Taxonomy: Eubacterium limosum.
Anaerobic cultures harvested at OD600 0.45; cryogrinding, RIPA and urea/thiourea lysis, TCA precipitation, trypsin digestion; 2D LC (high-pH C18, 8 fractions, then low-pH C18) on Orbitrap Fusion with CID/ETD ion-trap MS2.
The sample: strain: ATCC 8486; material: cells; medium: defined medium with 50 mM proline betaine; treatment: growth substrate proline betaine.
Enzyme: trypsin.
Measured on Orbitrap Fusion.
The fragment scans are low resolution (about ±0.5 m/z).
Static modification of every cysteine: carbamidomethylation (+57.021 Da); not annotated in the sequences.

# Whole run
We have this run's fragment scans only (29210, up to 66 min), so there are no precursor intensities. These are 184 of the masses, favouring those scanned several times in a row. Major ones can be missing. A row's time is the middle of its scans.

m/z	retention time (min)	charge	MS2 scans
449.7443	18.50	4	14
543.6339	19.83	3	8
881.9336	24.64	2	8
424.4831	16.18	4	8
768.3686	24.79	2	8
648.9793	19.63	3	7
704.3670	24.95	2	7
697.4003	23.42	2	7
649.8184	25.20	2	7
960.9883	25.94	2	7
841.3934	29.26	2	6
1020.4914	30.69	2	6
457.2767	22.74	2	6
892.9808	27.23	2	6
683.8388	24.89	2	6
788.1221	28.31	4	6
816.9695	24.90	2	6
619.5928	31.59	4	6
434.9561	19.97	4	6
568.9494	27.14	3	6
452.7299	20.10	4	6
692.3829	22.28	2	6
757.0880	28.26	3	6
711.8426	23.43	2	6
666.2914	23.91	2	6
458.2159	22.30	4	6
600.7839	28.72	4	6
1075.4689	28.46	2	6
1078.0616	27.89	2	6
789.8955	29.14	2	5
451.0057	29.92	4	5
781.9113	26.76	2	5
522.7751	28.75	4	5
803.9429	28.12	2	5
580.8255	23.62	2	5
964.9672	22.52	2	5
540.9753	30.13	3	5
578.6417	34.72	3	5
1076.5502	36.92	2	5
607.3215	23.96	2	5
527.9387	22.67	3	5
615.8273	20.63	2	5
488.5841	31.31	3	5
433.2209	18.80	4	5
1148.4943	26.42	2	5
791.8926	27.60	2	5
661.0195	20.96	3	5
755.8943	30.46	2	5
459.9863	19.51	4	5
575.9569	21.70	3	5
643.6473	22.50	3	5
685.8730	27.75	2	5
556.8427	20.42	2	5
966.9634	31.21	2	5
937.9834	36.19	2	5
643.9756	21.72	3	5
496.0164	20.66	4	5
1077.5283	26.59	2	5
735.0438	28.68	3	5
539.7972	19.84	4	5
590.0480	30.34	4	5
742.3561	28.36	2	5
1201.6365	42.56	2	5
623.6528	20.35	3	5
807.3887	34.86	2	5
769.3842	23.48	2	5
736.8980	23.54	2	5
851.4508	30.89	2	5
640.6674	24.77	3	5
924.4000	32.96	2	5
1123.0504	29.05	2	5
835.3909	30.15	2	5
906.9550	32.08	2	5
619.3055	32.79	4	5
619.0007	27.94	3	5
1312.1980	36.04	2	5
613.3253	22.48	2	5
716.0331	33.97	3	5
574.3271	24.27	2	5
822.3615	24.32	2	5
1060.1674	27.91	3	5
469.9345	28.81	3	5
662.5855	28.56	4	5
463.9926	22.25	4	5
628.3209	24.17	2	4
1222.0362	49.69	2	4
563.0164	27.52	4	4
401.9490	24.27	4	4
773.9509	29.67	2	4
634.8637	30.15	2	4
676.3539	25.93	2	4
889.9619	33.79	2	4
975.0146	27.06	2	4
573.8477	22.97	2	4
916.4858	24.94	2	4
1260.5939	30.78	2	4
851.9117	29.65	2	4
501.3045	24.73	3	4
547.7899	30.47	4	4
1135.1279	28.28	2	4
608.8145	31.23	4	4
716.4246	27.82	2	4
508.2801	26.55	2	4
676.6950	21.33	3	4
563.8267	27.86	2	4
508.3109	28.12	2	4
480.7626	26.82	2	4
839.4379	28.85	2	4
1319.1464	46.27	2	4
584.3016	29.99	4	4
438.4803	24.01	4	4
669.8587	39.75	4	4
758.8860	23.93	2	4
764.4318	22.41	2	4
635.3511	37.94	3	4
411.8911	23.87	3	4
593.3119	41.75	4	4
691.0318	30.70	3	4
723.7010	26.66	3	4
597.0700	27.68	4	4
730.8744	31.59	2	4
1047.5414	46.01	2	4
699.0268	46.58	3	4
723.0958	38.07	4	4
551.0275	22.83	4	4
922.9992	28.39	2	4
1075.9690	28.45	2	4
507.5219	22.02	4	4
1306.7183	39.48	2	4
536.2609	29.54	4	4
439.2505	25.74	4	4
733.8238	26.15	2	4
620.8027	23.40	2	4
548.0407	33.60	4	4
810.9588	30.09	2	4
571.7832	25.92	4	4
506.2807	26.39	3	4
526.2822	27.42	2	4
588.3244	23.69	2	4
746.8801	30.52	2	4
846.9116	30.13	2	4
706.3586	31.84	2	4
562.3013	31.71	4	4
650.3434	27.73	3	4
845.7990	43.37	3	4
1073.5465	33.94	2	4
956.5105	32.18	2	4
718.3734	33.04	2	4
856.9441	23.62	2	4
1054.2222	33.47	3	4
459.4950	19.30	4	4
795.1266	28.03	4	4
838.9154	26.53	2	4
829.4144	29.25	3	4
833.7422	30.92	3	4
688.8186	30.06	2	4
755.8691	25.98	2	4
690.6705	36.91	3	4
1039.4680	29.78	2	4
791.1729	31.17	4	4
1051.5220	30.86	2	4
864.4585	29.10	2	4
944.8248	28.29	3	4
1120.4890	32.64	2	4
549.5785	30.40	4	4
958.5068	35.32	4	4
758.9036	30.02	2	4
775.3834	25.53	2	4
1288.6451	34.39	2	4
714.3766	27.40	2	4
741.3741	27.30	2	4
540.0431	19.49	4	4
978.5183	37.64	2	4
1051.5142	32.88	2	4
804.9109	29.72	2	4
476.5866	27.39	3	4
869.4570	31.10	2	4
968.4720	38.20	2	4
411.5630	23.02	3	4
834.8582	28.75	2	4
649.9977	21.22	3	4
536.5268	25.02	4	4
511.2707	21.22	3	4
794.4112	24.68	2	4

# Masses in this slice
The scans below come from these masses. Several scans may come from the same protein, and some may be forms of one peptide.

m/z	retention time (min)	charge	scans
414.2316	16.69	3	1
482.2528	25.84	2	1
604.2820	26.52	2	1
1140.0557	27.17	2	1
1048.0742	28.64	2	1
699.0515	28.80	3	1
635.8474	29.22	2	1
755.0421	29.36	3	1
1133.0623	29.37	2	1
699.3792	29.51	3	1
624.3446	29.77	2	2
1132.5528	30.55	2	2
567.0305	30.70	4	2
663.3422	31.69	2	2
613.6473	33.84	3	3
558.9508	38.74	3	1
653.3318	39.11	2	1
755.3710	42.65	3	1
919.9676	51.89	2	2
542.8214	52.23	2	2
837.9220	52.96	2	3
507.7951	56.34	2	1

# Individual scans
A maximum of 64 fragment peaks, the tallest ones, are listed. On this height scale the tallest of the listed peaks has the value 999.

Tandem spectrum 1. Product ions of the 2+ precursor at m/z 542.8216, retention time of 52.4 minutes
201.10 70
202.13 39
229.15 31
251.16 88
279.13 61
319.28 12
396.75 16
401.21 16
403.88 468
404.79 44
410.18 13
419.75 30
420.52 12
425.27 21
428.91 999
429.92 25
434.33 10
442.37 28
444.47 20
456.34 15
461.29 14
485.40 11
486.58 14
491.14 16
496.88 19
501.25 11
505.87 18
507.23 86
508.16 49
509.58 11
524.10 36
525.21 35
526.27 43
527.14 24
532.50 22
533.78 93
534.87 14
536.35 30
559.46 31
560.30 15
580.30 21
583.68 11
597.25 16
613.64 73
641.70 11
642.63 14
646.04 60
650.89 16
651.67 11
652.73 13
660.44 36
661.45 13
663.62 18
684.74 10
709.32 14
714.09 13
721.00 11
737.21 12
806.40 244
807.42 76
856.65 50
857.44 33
Possible identities:
- LDPVTGTLIR 99%
Protein: Electron transfer flavoprotein small subunit (B2M23_01175, A0AAC9W1U6)
Peak annotations: [(559.46, "y(5)"), (660.44, "y(6)"), (856.65, "y(8)"), (428.91, "y(8)^2"), (229.15, "b(2)"), (425.27, "b(4)"), (526.27, "b(5)"), (201.10, "a(2)"), (533.78, "prec-H2O^2"), (560.30, "y(5)+i"), (661.45, "y(6)+i")]

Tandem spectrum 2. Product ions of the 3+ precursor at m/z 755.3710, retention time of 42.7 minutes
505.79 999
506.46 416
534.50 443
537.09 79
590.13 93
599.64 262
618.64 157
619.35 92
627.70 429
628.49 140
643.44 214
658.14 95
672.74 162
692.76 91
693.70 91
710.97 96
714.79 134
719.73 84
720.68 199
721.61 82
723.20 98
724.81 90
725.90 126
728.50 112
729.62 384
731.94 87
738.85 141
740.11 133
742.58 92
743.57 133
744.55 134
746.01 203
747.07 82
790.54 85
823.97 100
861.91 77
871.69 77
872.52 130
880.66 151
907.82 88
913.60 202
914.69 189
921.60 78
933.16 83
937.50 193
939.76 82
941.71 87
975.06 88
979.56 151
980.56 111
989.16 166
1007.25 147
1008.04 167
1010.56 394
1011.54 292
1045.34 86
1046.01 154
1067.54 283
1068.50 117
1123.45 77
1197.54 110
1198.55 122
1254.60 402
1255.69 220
Possible identities:
- DAN(+0.98)GAHITVVSMGPPQADDVLR 85%
Protein: Electron transfer flavoprotein small subunit (B2M23_01175, A0AAC9W1U6)
Peak annotations: [(913.60, "y(8)"), (1010.56, "y(9)"), (505.79, "y(9)^2"), (1067.54, "y(10)"), (1198.55, "y(11)"), (643.44, "y(12)^2"), (742.58, "y(14)^2"), (979.56, "b(10)"), (1197.54, "b(12)"), (1254.60, "b(13)"), (627.70, "b(13)^2"), (724.81, "b(15)^2"), (939.76, "b(19)^2"), (989.16, "b(20)^2"), (980.56, "b(10)+i"), (1011.54, "y(9)+i"), (1068.50, "y(10)+i"), (1255.69, "b(13)+i")]

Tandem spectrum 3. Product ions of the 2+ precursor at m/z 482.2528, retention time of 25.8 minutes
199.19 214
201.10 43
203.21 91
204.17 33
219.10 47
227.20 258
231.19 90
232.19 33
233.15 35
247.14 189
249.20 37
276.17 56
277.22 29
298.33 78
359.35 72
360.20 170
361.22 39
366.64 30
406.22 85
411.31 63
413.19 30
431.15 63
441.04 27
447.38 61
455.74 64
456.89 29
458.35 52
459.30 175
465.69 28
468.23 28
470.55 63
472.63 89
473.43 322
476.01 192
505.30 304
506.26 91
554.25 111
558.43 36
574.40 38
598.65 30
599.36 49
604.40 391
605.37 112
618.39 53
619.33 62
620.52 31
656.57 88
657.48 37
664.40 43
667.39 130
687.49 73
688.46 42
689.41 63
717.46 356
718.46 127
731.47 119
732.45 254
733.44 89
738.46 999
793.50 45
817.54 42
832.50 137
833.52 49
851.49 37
Possible identities:
- MN(+0.98)IVVCVK 99%
Protein: Electron transfer flavoprotein small subunit (B2M23_01175, A0AAC9W1U6)
Peak annotations: [(406.22, "y(3)"), (505.30, "y(4)"), (604.40, "y(5)"), (717.46, "y(6)"), (832.50, "y(7)"), (247.14, "b(2)"), (360.20, "b(3)"), (459.30, "b(4)"), (558.43, "b(5)"), (817.54, "b(7)"), (219.10, "a(2)"), (473.43, "prec-H2O^2"), (361.22, "b(3)+i"), (506.26, "y(4)+i"), (605.37, "y(5)+i"), (833.52, "y(7)+i")]

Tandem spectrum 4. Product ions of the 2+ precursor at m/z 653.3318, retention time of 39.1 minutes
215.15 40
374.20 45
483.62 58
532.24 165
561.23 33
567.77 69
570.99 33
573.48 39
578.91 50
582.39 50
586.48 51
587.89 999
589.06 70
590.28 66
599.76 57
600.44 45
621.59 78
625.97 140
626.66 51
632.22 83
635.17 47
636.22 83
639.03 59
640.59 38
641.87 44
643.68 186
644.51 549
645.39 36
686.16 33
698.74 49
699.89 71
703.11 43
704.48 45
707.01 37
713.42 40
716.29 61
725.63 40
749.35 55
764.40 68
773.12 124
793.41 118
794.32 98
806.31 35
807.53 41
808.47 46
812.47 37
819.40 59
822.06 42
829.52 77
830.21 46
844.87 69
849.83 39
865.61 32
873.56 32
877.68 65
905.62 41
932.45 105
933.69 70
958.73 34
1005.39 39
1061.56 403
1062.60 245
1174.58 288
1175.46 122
Possible identities:
- EFAELNDIEII 99%
Protein: DeoR/GlpR family DNA-binding transcription regulator (B2M23_19115, A0AAC9QXF8)
Peak annotations: [(374.20, "y(3)"), (829.52, "y(7)"), (590.28, "b(5)"), (704.48, "b(6)"), (819.40, "b(7)"), (932.45, "b(8)"), (1061.56, "b(9)"), (1174.58, "b(10)"), (812.47, "y(7)-NH3"), (644.51, "prec-H2O^2"), (1062.60, "b(9)+i"), (1175.46, "b(10)+i")]

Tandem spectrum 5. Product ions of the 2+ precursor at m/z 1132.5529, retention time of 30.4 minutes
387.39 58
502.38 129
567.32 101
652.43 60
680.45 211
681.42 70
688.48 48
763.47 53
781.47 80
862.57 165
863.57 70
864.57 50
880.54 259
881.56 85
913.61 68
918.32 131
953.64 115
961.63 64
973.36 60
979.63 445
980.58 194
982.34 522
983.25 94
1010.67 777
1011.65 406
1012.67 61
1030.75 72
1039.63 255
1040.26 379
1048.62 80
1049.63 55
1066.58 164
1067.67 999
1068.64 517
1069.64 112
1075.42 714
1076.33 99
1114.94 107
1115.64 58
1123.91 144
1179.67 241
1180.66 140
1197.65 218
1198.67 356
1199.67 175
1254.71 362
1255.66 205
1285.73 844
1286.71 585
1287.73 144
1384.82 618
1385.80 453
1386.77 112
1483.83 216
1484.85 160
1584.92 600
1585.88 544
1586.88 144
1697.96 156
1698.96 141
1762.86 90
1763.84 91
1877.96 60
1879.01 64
Same neutral mass as scan 2, in a different charge state, but 12 min earlier. The peaks in common include that scan's b(10), b(12), b(13), y(8), y(9), y(10) and y(11).
Possible identities:
- DAN(+0.98)GAHITVVSMGPPQADDVLR 90%
Protein: Electron transfer flavoprotein small subunit (B2M23_01175, A0AAC9W1U6)
Peak annotations: [(387.39, "y(3)"), (502.38, "y(4)"), (688.48, "y(6)"), (913.61, "y(8)"), (1010.67, "y(9)"), (1067.67, "y(10)"), (1198.67, "y(11)"), (1285.73, "y(12)"), (1384.82, "y(13)"), (1483.83, "y(14)"), (1584.92, "y(15)"), (1697.96, "y(16)"), (918.32, "y(17)^2"), (953.64, "y(18)^2"), (982.34, "y(19)^2"), (1039.63, "y(20)^2"), (1075.42, "y(21)^2"), (567.32, "b(6)"), (680.45, "b(7)"), (781.47, "b(8)"), (880.54, "b(9)"), (979.63, "b(10)"), (1066.58, "b(11)"), (1197.65, "b(12)"), (1254.71, "b(13)"), (1762.86, "b(18)"), (1877.96, "b(19)"), (973.36, "y(19)-H2O^2"), (1030.75, "y(20)-H2O^2"), (763.47, "b(8)-H2O"), (862.57, "b(9)-H2O"), (961.63, "b(10)-H2O"), (1048.62, "b(11)-H2O"), (1179.67, "b(12)-H2O"), (652.43, "a(7)"), (1123.91, "prec-H2O^2"), (681.42, "b(7)+i"), (881.56, "b(9)+i"), (980.58, "b(10)+i"), (1011.65, "y(9)+i"), (1068.64, "y(10)+i"), (1199.67, "y(11)+i"), (1255.66, "b(13)+i"), (1286.71, "y(12)+i"), (1385.80, "y(13)+i"), (1484.85, "y(14)+i"), (1585.88, "y(15)+i"), (1698.96, "y(16)+i"), (1763.84, "b(18)+i"), (1879.01, "b(19)+i")]

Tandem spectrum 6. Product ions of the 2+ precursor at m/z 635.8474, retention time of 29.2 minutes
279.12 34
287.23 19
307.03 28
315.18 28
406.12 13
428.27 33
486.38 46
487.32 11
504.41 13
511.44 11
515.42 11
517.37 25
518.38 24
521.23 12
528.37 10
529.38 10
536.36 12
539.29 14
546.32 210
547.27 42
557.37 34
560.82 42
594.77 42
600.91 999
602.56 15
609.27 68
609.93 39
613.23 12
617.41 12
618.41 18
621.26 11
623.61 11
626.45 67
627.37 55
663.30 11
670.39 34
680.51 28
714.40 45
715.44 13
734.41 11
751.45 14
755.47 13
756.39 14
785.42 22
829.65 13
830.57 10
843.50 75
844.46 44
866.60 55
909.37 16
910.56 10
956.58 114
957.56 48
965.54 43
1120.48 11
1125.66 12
Possible identities:
- ASGVIEIDPLEK 99%
Protein: DeoR/GlpR family DNA-binding transcription regulator (B2M23_19115, A0AAC9QXF8)
Peak annotations: [(486.38, "y(4)"), (714.40, "y(6)"), (843.50, "y(7)"), (956.58, "y(8)"), (315.18, "b(4)"), (428.27, "b(5)"), (557.37, "b(6)"), (670.39, "b(7)"), (785.42, "b(8)"), (487.32, "y(4)+i"), (715.44, "y(6)+i"), (844.46, "y(7)+i"), (957.56, "y(8)+i")]

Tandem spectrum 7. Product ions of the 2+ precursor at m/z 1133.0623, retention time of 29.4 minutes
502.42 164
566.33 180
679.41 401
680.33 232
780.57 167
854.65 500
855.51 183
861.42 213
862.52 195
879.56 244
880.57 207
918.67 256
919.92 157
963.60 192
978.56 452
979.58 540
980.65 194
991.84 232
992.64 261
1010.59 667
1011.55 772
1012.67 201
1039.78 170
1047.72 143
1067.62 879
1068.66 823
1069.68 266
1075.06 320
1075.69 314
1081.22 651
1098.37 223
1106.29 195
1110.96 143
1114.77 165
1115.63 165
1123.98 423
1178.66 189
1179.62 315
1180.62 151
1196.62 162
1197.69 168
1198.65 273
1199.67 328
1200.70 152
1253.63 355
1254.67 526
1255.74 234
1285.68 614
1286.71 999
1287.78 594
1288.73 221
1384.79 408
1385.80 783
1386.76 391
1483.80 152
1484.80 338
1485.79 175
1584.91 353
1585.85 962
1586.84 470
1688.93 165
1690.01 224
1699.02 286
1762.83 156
Possible identities:
- DANGAHITVVSMGPPQADDVLR as its M+2 isotope 85%
- DANGAHITVVSMGPPQ(+0.98)ADDVLR as its M+1 isotope 5%
Protein: Electron transfer flavoprotein small subunit (B2M23_01175, A0AAC9W1U6)
Peak annotations, assuming the first: [(502.42, "y(4)"), (1010.59, "y(9)"), (1067.62, "y(10)"), (1198.65, "y(11)"), (1285.68, "y(12)"), (1384.79, "y(13)"), (1483.80, "y(14)"), (1584.91, "y(15)"), (566.33, "b(6)"), (679.41, "b(7)"), (780.57, "b(8)"), (879.56, "b(9)"), (978.56, "b(10)"), (1196.62, "b(12)"), (1253.63, "b(13)"), (992.64, "y(9)-H2O"), (861.42, "b(9)-H2O"), (1178.66, "b(12)-H2O"), (1179.62, "b(12)-NH3"), (680.33, "b(7)+i")]

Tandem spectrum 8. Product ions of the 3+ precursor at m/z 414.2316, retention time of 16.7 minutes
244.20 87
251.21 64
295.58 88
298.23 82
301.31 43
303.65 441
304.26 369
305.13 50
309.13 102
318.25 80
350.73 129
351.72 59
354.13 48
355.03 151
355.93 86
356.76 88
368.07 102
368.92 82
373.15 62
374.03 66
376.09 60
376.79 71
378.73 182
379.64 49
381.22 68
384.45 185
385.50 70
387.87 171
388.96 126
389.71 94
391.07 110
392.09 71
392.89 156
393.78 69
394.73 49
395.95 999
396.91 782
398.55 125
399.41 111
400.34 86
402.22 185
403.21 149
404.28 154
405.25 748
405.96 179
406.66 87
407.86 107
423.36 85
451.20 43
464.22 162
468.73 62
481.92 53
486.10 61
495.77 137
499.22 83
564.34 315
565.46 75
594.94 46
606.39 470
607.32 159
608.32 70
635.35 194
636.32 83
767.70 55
Possible identities:
- LHAEIAPQHPK 99%
Protein: MerR family transcriptional regulator (PTZ04_05160, A0ABT5UQ40)
Peak annotations: [(244.20, "y(2)"), (381.22, "y(3)"), (606.39, "y(5)"), (303.65, "y(5)^2"), (395.95, "y(7)^2"), (495.77, "y(9)^2"), (251.21, "b(2)"), (451.20, "b(4)"), (635.35, "b(6)"), (318.25, "b(6)^2"), (499.22, "b(9)^2"), (564.34, "b(5) or y(10)^2"), (607.32, "y(5)+i"), (636.32, "b(6)+i")]

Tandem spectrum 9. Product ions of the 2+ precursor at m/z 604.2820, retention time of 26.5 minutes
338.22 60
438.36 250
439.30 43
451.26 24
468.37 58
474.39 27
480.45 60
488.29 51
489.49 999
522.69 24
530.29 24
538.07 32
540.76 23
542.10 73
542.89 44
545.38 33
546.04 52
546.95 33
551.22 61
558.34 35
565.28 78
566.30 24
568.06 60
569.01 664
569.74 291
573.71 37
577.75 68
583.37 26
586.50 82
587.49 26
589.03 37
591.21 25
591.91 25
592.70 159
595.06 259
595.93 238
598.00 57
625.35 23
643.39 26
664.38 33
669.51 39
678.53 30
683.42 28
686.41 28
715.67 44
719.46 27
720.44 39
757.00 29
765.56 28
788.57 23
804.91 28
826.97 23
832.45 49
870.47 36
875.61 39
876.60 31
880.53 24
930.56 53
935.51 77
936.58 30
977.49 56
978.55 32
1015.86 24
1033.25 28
Possible identities:
- DDPDSLNLYR 99%
Protein: Uncharacterized protein (B2M23_12680, A0AAC9QV81)
Peak annotations: [(338.22, "y(2)"), (451.26, "y(3)"), (565.28, "y(4)"), (678.53, "y(5)"), (765.56, "y(6)"), (880.53, "y(7)"), (977.49, "y(8)"), (489.49, "y(8)^2"), (530.29, "b(5)"), (643.39, "b(6)"), (870.47, "b(8)"), (595.06, "prec-H2O^2"), (566.30, "y(4)+i"), (978.55, "y(8)+i")]

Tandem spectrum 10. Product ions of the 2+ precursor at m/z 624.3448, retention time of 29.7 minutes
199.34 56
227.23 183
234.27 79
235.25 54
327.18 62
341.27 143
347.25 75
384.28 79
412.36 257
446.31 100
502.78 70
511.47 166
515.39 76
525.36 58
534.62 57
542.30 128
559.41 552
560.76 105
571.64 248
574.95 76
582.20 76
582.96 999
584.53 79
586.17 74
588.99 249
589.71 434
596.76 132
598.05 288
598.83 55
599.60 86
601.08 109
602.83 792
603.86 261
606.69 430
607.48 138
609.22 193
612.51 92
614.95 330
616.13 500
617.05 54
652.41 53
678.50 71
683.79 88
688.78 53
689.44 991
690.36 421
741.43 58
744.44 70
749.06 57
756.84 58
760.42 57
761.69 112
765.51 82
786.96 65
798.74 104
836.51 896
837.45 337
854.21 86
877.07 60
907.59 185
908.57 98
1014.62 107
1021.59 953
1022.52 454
Possible identities:
- IINAFPNMISK 99%
Protein: Uncharacterized protein (B2M23_12680, A0AAC9QV81)
Peak annotations: [(234.27, "y(2)"), (347.25, "y(3)"), (689.44, "y(6)"), (836.51, "y(7)"), (907.59, "y(8)"), (1021.59, "y(9)"), (511.47, "y(9)^2"), (227.23, "b(2)"), (341.27, "b(3)"), (412.36, "b(4)"), (559.41, "b(5)"), (1014.62, "b(9)"), (542.30, "b(5)-NH3"), (199.34, "a(2)"), (384.28, "a(4)"), (614.95, "prec-H2O^2"), (690.36, "y(6)+i"), (837.45, "y(7)+i"), (908.57, "y(8)+i"), (1022.52, "y(9)+i")]

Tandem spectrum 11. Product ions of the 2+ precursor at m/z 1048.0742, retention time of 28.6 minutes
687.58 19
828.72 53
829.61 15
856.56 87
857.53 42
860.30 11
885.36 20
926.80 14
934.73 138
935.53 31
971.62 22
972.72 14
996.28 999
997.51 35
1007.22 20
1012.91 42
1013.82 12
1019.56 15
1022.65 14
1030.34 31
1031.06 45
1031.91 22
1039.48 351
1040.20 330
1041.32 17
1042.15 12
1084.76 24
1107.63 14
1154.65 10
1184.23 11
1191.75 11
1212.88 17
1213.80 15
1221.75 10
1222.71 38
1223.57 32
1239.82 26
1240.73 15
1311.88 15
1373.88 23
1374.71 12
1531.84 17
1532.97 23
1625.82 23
Possible identities:
- QVPDTNEVKLDPVTGTLIR 90%
Protein: Electron transfer flavoprotein small subunit (B2M23_01175, A0AAC9W1U6)
Peak annotations: [(856.56, "y(8)"), (971.62, "y(9)"), (1084.76, "y(10)"), (828.72, "y(15)^2"), (934.73, "y(17)^2"), (1239.82, "b(11)"), (1222.71, "b(11)-NH3"), (1039.48, "prec-H2O^2"), (857.53, "y(8)+i"), (972.72, "y(9)+i"), (1223.57, "b(11)-NH3+i"), (1240.73, "b(11)+i")]

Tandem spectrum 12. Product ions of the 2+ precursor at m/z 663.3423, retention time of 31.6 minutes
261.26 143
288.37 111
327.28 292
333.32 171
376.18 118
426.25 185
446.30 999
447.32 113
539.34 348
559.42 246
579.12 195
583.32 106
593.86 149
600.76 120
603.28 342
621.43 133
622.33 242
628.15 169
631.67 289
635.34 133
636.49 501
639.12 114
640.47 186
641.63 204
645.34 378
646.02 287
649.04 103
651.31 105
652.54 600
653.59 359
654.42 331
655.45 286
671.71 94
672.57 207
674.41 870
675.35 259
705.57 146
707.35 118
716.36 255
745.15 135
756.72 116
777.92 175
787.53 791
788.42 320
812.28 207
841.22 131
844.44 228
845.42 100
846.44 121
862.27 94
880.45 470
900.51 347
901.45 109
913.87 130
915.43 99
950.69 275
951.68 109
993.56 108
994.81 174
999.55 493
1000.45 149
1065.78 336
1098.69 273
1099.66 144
Possible identities:
- M(+15.99)LDYDLIITGR 99%
Protein: Electron transfer flavoprotein small subunit (B2M23_01175, A0AAC9W1U6)
Peak annotations: [(333.32, "y(3)"), (446.30, "y(4)"), (559.42, "y(5)"), (672.57, "y(6)"), (787.53, "y(7)"), (950.69, "y(8)"), (1065.78, "y(9)"), (261.26, "b(2)"), (376.18, "b(3)"), (539.34, "b(4)"), (880.45, "b(7)"), (993.56, "b(8)"), (447.32, "y(4)+i"), (788.42, "y(7)+i"), (951.68, "y(8)+i")]

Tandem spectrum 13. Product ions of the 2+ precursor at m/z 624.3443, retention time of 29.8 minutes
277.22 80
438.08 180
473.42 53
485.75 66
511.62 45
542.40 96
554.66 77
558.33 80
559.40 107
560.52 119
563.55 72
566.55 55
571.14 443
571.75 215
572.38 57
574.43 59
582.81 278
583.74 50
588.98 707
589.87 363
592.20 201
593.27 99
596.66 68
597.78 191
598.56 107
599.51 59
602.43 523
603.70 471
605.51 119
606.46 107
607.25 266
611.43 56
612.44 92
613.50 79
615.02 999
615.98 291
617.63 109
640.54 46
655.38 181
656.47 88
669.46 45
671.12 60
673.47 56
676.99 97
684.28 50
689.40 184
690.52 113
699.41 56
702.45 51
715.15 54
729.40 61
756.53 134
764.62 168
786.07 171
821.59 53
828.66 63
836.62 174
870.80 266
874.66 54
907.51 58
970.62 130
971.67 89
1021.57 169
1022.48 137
Same precursor as scan 10 and at about the same time. The peaks in common include that scan's b(5), y(6), y(7), y(8) and y(9).
Possible identities:
- IINAFPNMISK 99%
Protein: Uncharacterized protein (B2M23_12680, A0AAC9QV81)
Peak annotations: [(592.20, "y(5)"), (689.40, "y(6)"), (836.62, "y(7)"), (907.51, "y(8)"), (1021.57, "y(9)"), (559.40, "b(5)"), (574.43, "y(5)-H2O"), (542.40, "b(5)-NH3"), (615.02, "prec-H2O^2"), (593.27, "y(5)+i"), (1022.48, "y(9)+i")]

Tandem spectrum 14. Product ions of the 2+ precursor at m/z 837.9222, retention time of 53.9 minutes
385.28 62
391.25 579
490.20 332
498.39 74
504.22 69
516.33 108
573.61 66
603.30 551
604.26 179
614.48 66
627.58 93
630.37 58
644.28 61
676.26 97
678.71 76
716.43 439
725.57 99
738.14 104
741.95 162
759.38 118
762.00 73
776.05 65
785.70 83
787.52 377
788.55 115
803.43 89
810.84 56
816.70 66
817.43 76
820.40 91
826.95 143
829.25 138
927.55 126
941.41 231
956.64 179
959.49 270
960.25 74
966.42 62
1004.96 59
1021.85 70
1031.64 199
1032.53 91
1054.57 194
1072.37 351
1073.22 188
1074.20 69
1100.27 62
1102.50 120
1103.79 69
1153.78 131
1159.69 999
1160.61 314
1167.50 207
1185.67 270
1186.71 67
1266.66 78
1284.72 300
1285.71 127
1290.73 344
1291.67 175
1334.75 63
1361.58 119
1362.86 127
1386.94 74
Possible identities:
- EALAMGADEAILVTDR 99%
Protein: Electron transfer flavoprotein small subunit (B2M23_01175, A0AAC9W1U6)
Peak annotations: [(391.25, "y(3)"), (490.20, "y(4)"), (603.30, "y(5)"), (716.43, "y(6)"), (787.52, "y(7)"), (1031.64, "y(9)"), (1102.50, "y(10)"), (1159.69, "y(11)"), (1290.73, "y(12)"), (738.14, "y(14)^2"), (385.28, "b(4)"), (516.33, "b(5)"), (644.28, "b(7)"), (759.38, "b(8)"), (959.49, "b(10)"), (1185.67, "b(12)"), (1284.72, "b(13)"), (498.39, "b(5)-H2O"), (941.41, "b(10)-H2O"), (1054.57, "b(11)-H2O"), (1266.66, "b(13)-H2O"), (829.25, "prec-H2O^2"), (604.26, "y(5)+i"), (788.55, "y(7)+i"), (1032.53, "y(9)+i"), (1160.61, "y(11)+i"), (1186.71, "b(12)+i"), (1285.71, "b(13)+i"), (1291.67, "y(12)+i")]

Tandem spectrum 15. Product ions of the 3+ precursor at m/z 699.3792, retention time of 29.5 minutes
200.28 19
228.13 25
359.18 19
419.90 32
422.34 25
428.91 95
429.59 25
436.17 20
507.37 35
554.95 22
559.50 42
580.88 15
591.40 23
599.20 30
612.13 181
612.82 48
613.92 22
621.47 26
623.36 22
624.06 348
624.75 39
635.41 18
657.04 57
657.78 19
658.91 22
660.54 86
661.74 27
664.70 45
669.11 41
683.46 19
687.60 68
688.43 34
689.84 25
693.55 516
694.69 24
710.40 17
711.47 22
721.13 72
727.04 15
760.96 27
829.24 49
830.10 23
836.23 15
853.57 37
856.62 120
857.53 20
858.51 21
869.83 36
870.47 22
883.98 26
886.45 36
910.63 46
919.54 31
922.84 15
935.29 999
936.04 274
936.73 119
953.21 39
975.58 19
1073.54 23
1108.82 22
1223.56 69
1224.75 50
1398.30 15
Compared with scan 1, the neutral mass is about 1011.49 Da heavier. Recurring here: that scan's y(5), y(6), y(8) and y(8)^2.
Possible identities:
- QVPDTN(+0.98)EVKLDPVTGTLIR 85%
Protein: Electron transfer flavoprotein small subunit (B2M23_01175, A0AAC9W1U6)
Peak annotations: [(559.50, "y(5)"), (660.54, "y(6)"), (856.62, "y(8)"), (428.91, "y(8)^2"), (721.13, "y(13)^2"), (829.24, "y(15)^2"), (935.29, "y(17)^2"), (624.06, "y(17)^3"), (228.13, "b(2)"), (422.34, "b(4)-H2O"), (612.13, "b(11)-H2O^2"), (693.55, "prec-H2O^3"), (661.74, "y(6)+i"), (857.53, "y(8)+i")]

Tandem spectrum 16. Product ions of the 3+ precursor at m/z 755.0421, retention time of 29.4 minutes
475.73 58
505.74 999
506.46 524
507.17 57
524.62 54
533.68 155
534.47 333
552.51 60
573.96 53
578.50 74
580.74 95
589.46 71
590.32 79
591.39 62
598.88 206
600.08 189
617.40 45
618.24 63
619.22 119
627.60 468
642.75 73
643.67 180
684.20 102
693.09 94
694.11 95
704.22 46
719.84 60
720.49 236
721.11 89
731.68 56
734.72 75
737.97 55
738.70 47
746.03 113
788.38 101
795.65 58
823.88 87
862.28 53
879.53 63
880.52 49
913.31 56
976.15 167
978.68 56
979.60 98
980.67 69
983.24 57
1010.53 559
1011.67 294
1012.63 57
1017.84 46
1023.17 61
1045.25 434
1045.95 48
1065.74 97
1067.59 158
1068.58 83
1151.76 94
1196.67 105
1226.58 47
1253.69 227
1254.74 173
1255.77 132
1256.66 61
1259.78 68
Relative to scan 2, this peptide measures about 0.99 Da lighter. Shared peaks include scan 2's b(13)^2, y(9), y(9)^2, y(10) and y(12)^2.
Possible identities:
- DANGAHITVVSMGPPQADDVLR 90%
Protein: Electron transfer flavoprotein small subunit (B2M23_01175, A0AAC9W1U6)
Peak annotations: [(617.40, "y(5)"), (1010.53, "y(9)"), (505.74, "y(9)^2"), (1067.59, "y(10)"), (534.47, "y(10)^2"), (643.67, "y(12)^2"), (693.09, "y(13)^2"), (879.53, "b(9)"), (978.68, "b(10)"), (533.68, "b(11)^2"), (1196.67, "b(12)"), (598.88, "b(12)^2"), (1253.69, "b(13)"), (627.60, "b(13)^2"), (788.38, "b(16)^2"), (823.88, "b(17)^2"), (1045.25, "b(21)^2"), (979.60, "b(20)-H2O^2"), (1065.74, "b(11) or y(21)-H2O^2"), (1011.67, "y(9)+i"), (1068.58, "y(10)+i"), (1254.74, "b(13)+i")]

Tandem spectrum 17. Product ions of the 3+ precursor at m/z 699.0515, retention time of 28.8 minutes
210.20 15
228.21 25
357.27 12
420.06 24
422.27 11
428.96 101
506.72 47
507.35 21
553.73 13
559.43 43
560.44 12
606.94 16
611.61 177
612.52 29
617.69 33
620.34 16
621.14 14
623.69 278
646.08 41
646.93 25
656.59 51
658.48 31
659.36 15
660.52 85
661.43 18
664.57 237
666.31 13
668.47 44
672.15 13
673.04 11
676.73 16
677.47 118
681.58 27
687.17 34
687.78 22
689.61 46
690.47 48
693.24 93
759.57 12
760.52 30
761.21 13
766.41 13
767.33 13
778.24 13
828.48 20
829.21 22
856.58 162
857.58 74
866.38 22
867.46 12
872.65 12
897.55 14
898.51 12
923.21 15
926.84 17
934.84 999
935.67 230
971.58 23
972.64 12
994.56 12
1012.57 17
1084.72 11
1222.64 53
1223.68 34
The same neutral mass as scan 11, in a different charge state and at about the same time. Shared peaks include that scan's y(8), y(9) and y(17)^2.
Possible identities:
- QVPDTNEVKLDPVTGTLIR 99%
Protein: Electron transfer flavoprotein small subunit (B2M23_01175, A0AAC9W1U6)
Peak annotations: [(559.43, "y(5)"), (660.52, "y(6)"), (856.58, "y(8)"), (428.96, "y(8)^2"), (971.58, "y(9)"), (934.84, "y(17)^2"), (623.69, "y(17)^3"), (228.21, "b(2)"), (866.38, "b(8)-NH3"), (1222.64, "b(11)-NH3"), (611.61, "b(11)-H2O^2"), (693.24, "prec-H2O^3"), (560.44, "y(5)+i"), (661.43, "y(6)+i"), (857.58, "y(8)+i"), (867.46, "b(8)-NH3+i"), (972.64, "y(9)+i"), (1223.68, "b(11)-NH3+i")]

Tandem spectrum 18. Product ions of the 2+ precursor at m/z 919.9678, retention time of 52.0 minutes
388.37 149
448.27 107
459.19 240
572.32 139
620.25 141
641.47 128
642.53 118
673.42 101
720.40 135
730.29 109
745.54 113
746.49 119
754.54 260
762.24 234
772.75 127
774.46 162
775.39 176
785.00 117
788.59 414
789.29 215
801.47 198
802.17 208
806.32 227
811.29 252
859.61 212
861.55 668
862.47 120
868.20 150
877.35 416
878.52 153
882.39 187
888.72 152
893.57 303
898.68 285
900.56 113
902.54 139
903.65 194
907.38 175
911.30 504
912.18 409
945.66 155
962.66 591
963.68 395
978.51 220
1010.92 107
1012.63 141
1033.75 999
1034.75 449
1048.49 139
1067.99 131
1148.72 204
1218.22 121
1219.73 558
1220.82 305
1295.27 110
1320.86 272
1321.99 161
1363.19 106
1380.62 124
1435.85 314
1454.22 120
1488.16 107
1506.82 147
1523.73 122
Possible identities:
- AFGGADTWATSTTIAAAVK 99%
Protein: Electron transfer flavoprotein small subunit (B2M23_01175, A0AAC9W1U6)
Peak annotations: [(388.37, "y(4)"), (459.19, "y(5)"), (572.32, "y(6)"), (673.42, "y(7)"), (774.46, "y(8)"), (861.55, "y(9)"), (962.66, "y(10)"), (1033.75, "y(11)"), (1219.73, "y(12)"), (1320.86, "y(13)"), (1435.85, "y(14)"), (1506.82, "y(15)"), (811.29, "y(17)^2"), (620.25, "b(7)"), (806.32, "b(8)"), (877.35, "b(9)"), (978.51, "b(10)"), (1380.62, "b(14)"), (945.66, "y(10)-NH3"), (788.59, "b(8)-H2O"), (1148.72, "b(12)-H2O"), (911.30, "prec-H2O^2"), (862.47, "y(9)+i"), (878.52, "b(9)+i"), (963.68, "y(10)+i"), (1034.75, "y(11)+i"), (1220.82, "y(12)+i"), (1321.99, "y(13)+i")]

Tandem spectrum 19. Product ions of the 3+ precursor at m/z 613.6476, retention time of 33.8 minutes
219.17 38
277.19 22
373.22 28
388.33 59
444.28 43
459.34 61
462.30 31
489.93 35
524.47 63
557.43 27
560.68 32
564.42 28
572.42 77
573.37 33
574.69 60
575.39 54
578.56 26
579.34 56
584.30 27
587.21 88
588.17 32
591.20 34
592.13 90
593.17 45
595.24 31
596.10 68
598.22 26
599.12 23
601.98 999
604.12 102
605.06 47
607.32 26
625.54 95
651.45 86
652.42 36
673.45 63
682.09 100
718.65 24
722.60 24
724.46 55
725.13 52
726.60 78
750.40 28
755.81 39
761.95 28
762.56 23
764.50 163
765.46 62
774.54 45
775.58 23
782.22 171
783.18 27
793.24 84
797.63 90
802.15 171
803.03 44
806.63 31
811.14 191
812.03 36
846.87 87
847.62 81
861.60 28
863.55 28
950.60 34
The same neutral mass as scan 18, in a different charge state, but 18 min earlier. Shared peaks include that scan's y(4), y(5), y(6), y(7), y(8), y(9) and y(17)^2.
Possible identities:
- AFGGADTWATSTTIAAAVK 99%
Protein: Electron transfer flavoprotein small subunit (B2M23_01175, A0AAC9W1U6)
Peak annotations: [(388.33, "y(4)"), (459.34, "y(5)"), (572.42, "y(6)"), (673.45, "y(7)"), (774.54, "y(8)"), (861.60, "y(9)"), (782.22, "y(16)^2"), (811.14, "y(17)^2"), (219.17, "b(2)"), (797.63, "b(17)^2"), (846.87, "b(18)^2"), (802.15, "y(17)-H2O^2"), (625.54, "b(13)-H2O^2"), (682.09, "b(14)-H2O^2"), (573.37, "y(6)+i"), (775.58, "y(8)+i")]

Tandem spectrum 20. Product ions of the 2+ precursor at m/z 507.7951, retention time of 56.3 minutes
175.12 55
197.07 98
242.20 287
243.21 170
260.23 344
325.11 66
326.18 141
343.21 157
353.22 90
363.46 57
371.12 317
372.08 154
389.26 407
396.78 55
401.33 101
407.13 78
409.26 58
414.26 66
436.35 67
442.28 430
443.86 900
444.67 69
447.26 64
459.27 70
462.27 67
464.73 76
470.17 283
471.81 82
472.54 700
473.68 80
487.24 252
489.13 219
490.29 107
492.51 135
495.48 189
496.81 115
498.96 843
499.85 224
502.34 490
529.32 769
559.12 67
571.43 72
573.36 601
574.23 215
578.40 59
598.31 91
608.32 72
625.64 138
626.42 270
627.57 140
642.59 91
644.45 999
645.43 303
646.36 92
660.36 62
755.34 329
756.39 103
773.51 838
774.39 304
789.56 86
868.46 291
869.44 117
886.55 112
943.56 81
Possible identities:
- AGLEAALELK 99%
Protein: Electron transfer flavoprotein small subunit (B2M23_01175, A0AAC9W1U6)
Peak annotations: [(260.23, "y(2)"), (389.26, "y(3)"), (502.34, "y(4)"), (573.36, "y(5)"), (644.45, "y(6)"), (773.51, "y(7)"), (886.55, "y(8)"), (443.86, "y(8)^2"), (943.56, "y(9)"), (472.54, "y(9)^2"), (242.20, "b(3)"), (371.12, "b(4)"), (442.28, "b(5)"), (626.42, "b(7)"), (755.34, "b(8)"), (868.46, "b(9)"), (353.22, "b(4)-H2O"), (608.32, "b(7)-H2O"), (343.21, "a(4)"), (414.26, "a(5)"), (498.96, "prec-H2O^2"), (574.23, "y(5)+i"), (627.57, "b(7)+i"), (645.43, "y(6)+i"), (774.39, "y(7)+i"), (869.44, "b(9)+i")]

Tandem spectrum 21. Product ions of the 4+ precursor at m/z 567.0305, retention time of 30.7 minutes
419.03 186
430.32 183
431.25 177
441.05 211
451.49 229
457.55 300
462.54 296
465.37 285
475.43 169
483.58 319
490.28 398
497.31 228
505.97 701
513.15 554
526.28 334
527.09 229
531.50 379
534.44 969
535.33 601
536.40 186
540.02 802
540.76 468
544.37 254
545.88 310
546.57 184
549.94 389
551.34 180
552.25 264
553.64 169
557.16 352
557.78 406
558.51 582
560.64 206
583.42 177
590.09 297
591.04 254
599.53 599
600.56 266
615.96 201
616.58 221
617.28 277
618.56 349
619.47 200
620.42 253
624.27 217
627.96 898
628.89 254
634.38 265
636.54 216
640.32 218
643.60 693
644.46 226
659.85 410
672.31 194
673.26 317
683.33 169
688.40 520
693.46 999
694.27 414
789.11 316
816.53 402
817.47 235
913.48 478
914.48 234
Possible identities:
- DAN(+0.98)GAHITVVSMGPPQADDVLR as its M+1 isotope 75%
Protein: Electron transfer flavoprotein small subunit (B2M23_01175, A0AAC9W1U6), if the peptide is right
Peak annotations: [(617.28, "y(5)"), (688.40, "y(6)"), (816.53, "y(7)"), (913.48, "y(8)"), (643.60, "y(12)^2"), (430.32, "b(5)"), (490.28, "b(10)^2"), (599.53, "b(12)^2"), (627.96, "b(13)^2"), (789.11, "b(16)^2"), (817.47, "y(7)+i"), (914.48, "y(8)+i")]

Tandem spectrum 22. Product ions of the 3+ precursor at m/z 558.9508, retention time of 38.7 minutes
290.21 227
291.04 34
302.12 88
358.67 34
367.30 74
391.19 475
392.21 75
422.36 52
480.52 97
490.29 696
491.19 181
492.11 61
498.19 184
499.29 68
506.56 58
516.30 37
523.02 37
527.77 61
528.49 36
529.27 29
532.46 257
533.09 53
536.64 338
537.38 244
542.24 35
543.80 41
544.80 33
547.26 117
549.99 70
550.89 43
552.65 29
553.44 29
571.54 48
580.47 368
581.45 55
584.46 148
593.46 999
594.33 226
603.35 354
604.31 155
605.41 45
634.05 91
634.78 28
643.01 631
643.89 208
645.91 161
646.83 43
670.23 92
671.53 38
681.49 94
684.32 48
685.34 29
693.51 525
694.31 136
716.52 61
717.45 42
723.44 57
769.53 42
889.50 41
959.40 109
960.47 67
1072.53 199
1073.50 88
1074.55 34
The same neutral mass as scan 14, at another charge, but 15 min earlier. Recurring here: that scan's b(10), y(3), y(4), y(5) and y(6).
Possible identities:
- EALAMGADEAILVTDR 99%
Protein: Electron transfer flavoprotein small subunit (B2M23_01175, A0AAC9W1U6)
Peak annotations: [(290.21, "y(2)"), (391.19, "y(3)"), (490.29, "y(4)"), (603.35, "y(5)"), (302.12, "y(5)^2"), (716.52, "y(6)"), (580.47, "y(11)^2"), (645.91, "y(12)^2"), (681.49, "y(13)^2"), (959.40, "b(10)"), (480.52, "b(10)^2"), (1072.53, "b(11)"), (536.64, "b(11)^2"), (593.46, "b(12)^2"), (643.01, "b(13)^2"), (693.51, "b(14)^2"), (769.53, "y(7)-H2O"), (498.19, "b(5)-H2O"), (527.77, "b(11)-H2O^2"), (584.46, "b(12)-H2O^2"), (634.05, "b(13)-H2O^2"), (684.32, "b(14)-H2O^2"), (392.21, "y(3)+i"), (491.19, "y(4)+i"), (499.29, "b(5)-H2O+i"), (604.31, "y(5)+i"), (960.47, "b(10)+i"), (1073.50, "b(11)+i")]

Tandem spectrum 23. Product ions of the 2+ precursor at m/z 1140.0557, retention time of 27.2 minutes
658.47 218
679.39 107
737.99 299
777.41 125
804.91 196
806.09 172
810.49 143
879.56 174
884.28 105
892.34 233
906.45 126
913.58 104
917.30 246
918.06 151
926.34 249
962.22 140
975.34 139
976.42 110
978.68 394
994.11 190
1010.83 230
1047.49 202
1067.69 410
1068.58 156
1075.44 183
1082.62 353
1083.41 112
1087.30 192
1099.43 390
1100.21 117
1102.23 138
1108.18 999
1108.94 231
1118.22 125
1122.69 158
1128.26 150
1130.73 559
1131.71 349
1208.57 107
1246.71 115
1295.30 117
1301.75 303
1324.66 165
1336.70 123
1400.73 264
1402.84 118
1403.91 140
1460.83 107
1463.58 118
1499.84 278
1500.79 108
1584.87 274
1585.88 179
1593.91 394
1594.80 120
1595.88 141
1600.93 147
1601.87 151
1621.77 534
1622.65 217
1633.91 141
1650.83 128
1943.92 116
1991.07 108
Relative to scan 16, the neutral mass is about 15.99 Da heavier. Shared peaks include that scan's b(9), b(10) and y(10).
Possible identities:
- DANGAHITVVSM(+15.99)GPPQADDVLR 99%
Protein: Electron transfer flavoprotein small subunit (B2M23_01175, A0AAC9W1U6)
Peak annotations: [(913.58, "y(8)"), (1067.69, "y(10)"), (1301.75, "y(12)"), (1400.73, "y(13)"), (1499.84, "y(14)"), (1600.93, "y(15)"), (926.34, "y(17)^2"), (1082.62, "y(21)^2"), (679.39, "b(7)"), (879.56, "b(9)"), (978.68, "b(10)"), (1130.73, "prec-H2O^2"), (1068.58, "y(10)+i"), (1500.79, "y(14)+i"), (1601.87, "y(15)+i")]

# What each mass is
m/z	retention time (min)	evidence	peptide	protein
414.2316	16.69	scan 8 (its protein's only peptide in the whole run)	LHAEIAPQHPK	MerR family transcriptional regulator (A0ABT5UQ40) (rests on one peptide)
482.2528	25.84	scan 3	MN(+0.98)IVVCVK	Electron transfer flavoprotein small subunit (A0AAC9W1U6)
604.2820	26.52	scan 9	DDPDSLNLYR	Uncharacterized protein (A0AAC9QV81)
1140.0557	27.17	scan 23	DANGAHITVVSM(+15.99)GPPQADDVLR	Electron transfer flavoprotein small subunit (A0AAC9W1U6)
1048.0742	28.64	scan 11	QVPDTNEVKLDPVTGTLIR	Electron transfer flavoprotein small subunit (A0AAC9W1U6)
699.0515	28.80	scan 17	QVPDTNEVKLDPVTGTLIR	Electron transfer flavoprotein small subunit (A0AAC9W1U6)
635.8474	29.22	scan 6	ASGVIEIDPLEK	DeoR/GlpR family DNA-binding transcription regulator (A0AAC9QXF8)
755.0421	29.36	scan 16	DANGAHITVVSMGPPQADDVLR	Electron transfer flavoprotein small subunit (A0AAC9W1U6)
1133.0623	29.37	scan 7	DANGAHITVVSMGPPQADDVLR as its M+2 isotope	Electron transfer flavoprotein small subunit (A0AAC9W1U6)
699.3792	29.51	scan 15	QVPDTN(+0.98)EVKLDPVTGTLIR	Electron transfer flavoprotein small subunit (A0AAC9W1U6)
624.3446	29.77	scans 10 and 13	IINAFPNMISK	Uncharacterized protein (A0AAC9QV81)
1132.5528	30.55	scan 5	DAN(+0.98)GAHITVVSMGPPQADDVLR	Electron transfer flavoprotein small subunit (A0AAC9W1U6)
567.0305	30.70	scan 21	DAN(+0.98)GAHITVVSMGPPQADDVLR as its M+1 isotope (uncertain)	Electron transfer flavoprotein small subunit (A0AAC9W1U6), if the peptide is right
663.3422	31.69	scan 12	M(+15.99)LDYDLIITGR	Electron transfer flavoprotein small subunit (A0AAC9W1U6)
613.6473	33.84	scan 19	AFGGADTWATSTTIAAAVK	Electron transfer flavoprotein small subunit (A0AAC9W1U6)
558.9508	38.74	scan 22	EALAMGADEAILVTDR	Electron transfer flavoprotein small subunit (A0AAC9W1U6)
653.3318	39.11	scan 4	EFAELNDIEII	DeoR/GlpR family DNA-binding transcription regulator (A0AAC9QXF8)
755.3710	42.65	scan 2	DAN(+0.98)GAHITVVSMGPPQADDVLR	Electron transfer flavoprotein small subunit (A0AAC9W1U6)
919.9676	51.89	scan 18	AFGGADTWATSTTIAAAVK	Electron transfer flavoprotein small subunit (A0AAC9W1U6)
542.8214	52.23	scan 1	LDPVTGTLIR	Electron transfer flavoprotein small subunit (A0AAC9W1U6)
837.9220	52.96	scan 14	EALAMGADEAILVTDR	Electron transfer flavoprotein small subunit (A0AAC9W1U6)
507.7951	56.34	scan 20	AGLEAALELK	Electron transfer flavoprotein small subunit (A0AAC9W1U6)

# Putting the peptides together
- Scans 1, 2, 3, 5, 7, 11, 12, 14, 15, 16, 17, 18, 19, 20, 22 and 23: 8 peptides of Electron transfer flavoprotein small subunit (B2M23_01175, A0AAC9W1U6). These scans cover residues 1-27 and 40-117 of its 260 residues. Scan 21 may belong here too.
- Scans 4 and 6: 2 peptides of DeoR/GlpR family DNA-binding transcription regulator (B2M23_19115, A0AAC9QXF8). These scans cover residues 63-74 and 244-254 of its 254 residues.
- Scans 9, 10 and 13: 2 peptides of Uncharacterized protein (B2M23_12680, A0AAC9QV81). These scans cover residues 246-266 of its 292 residues.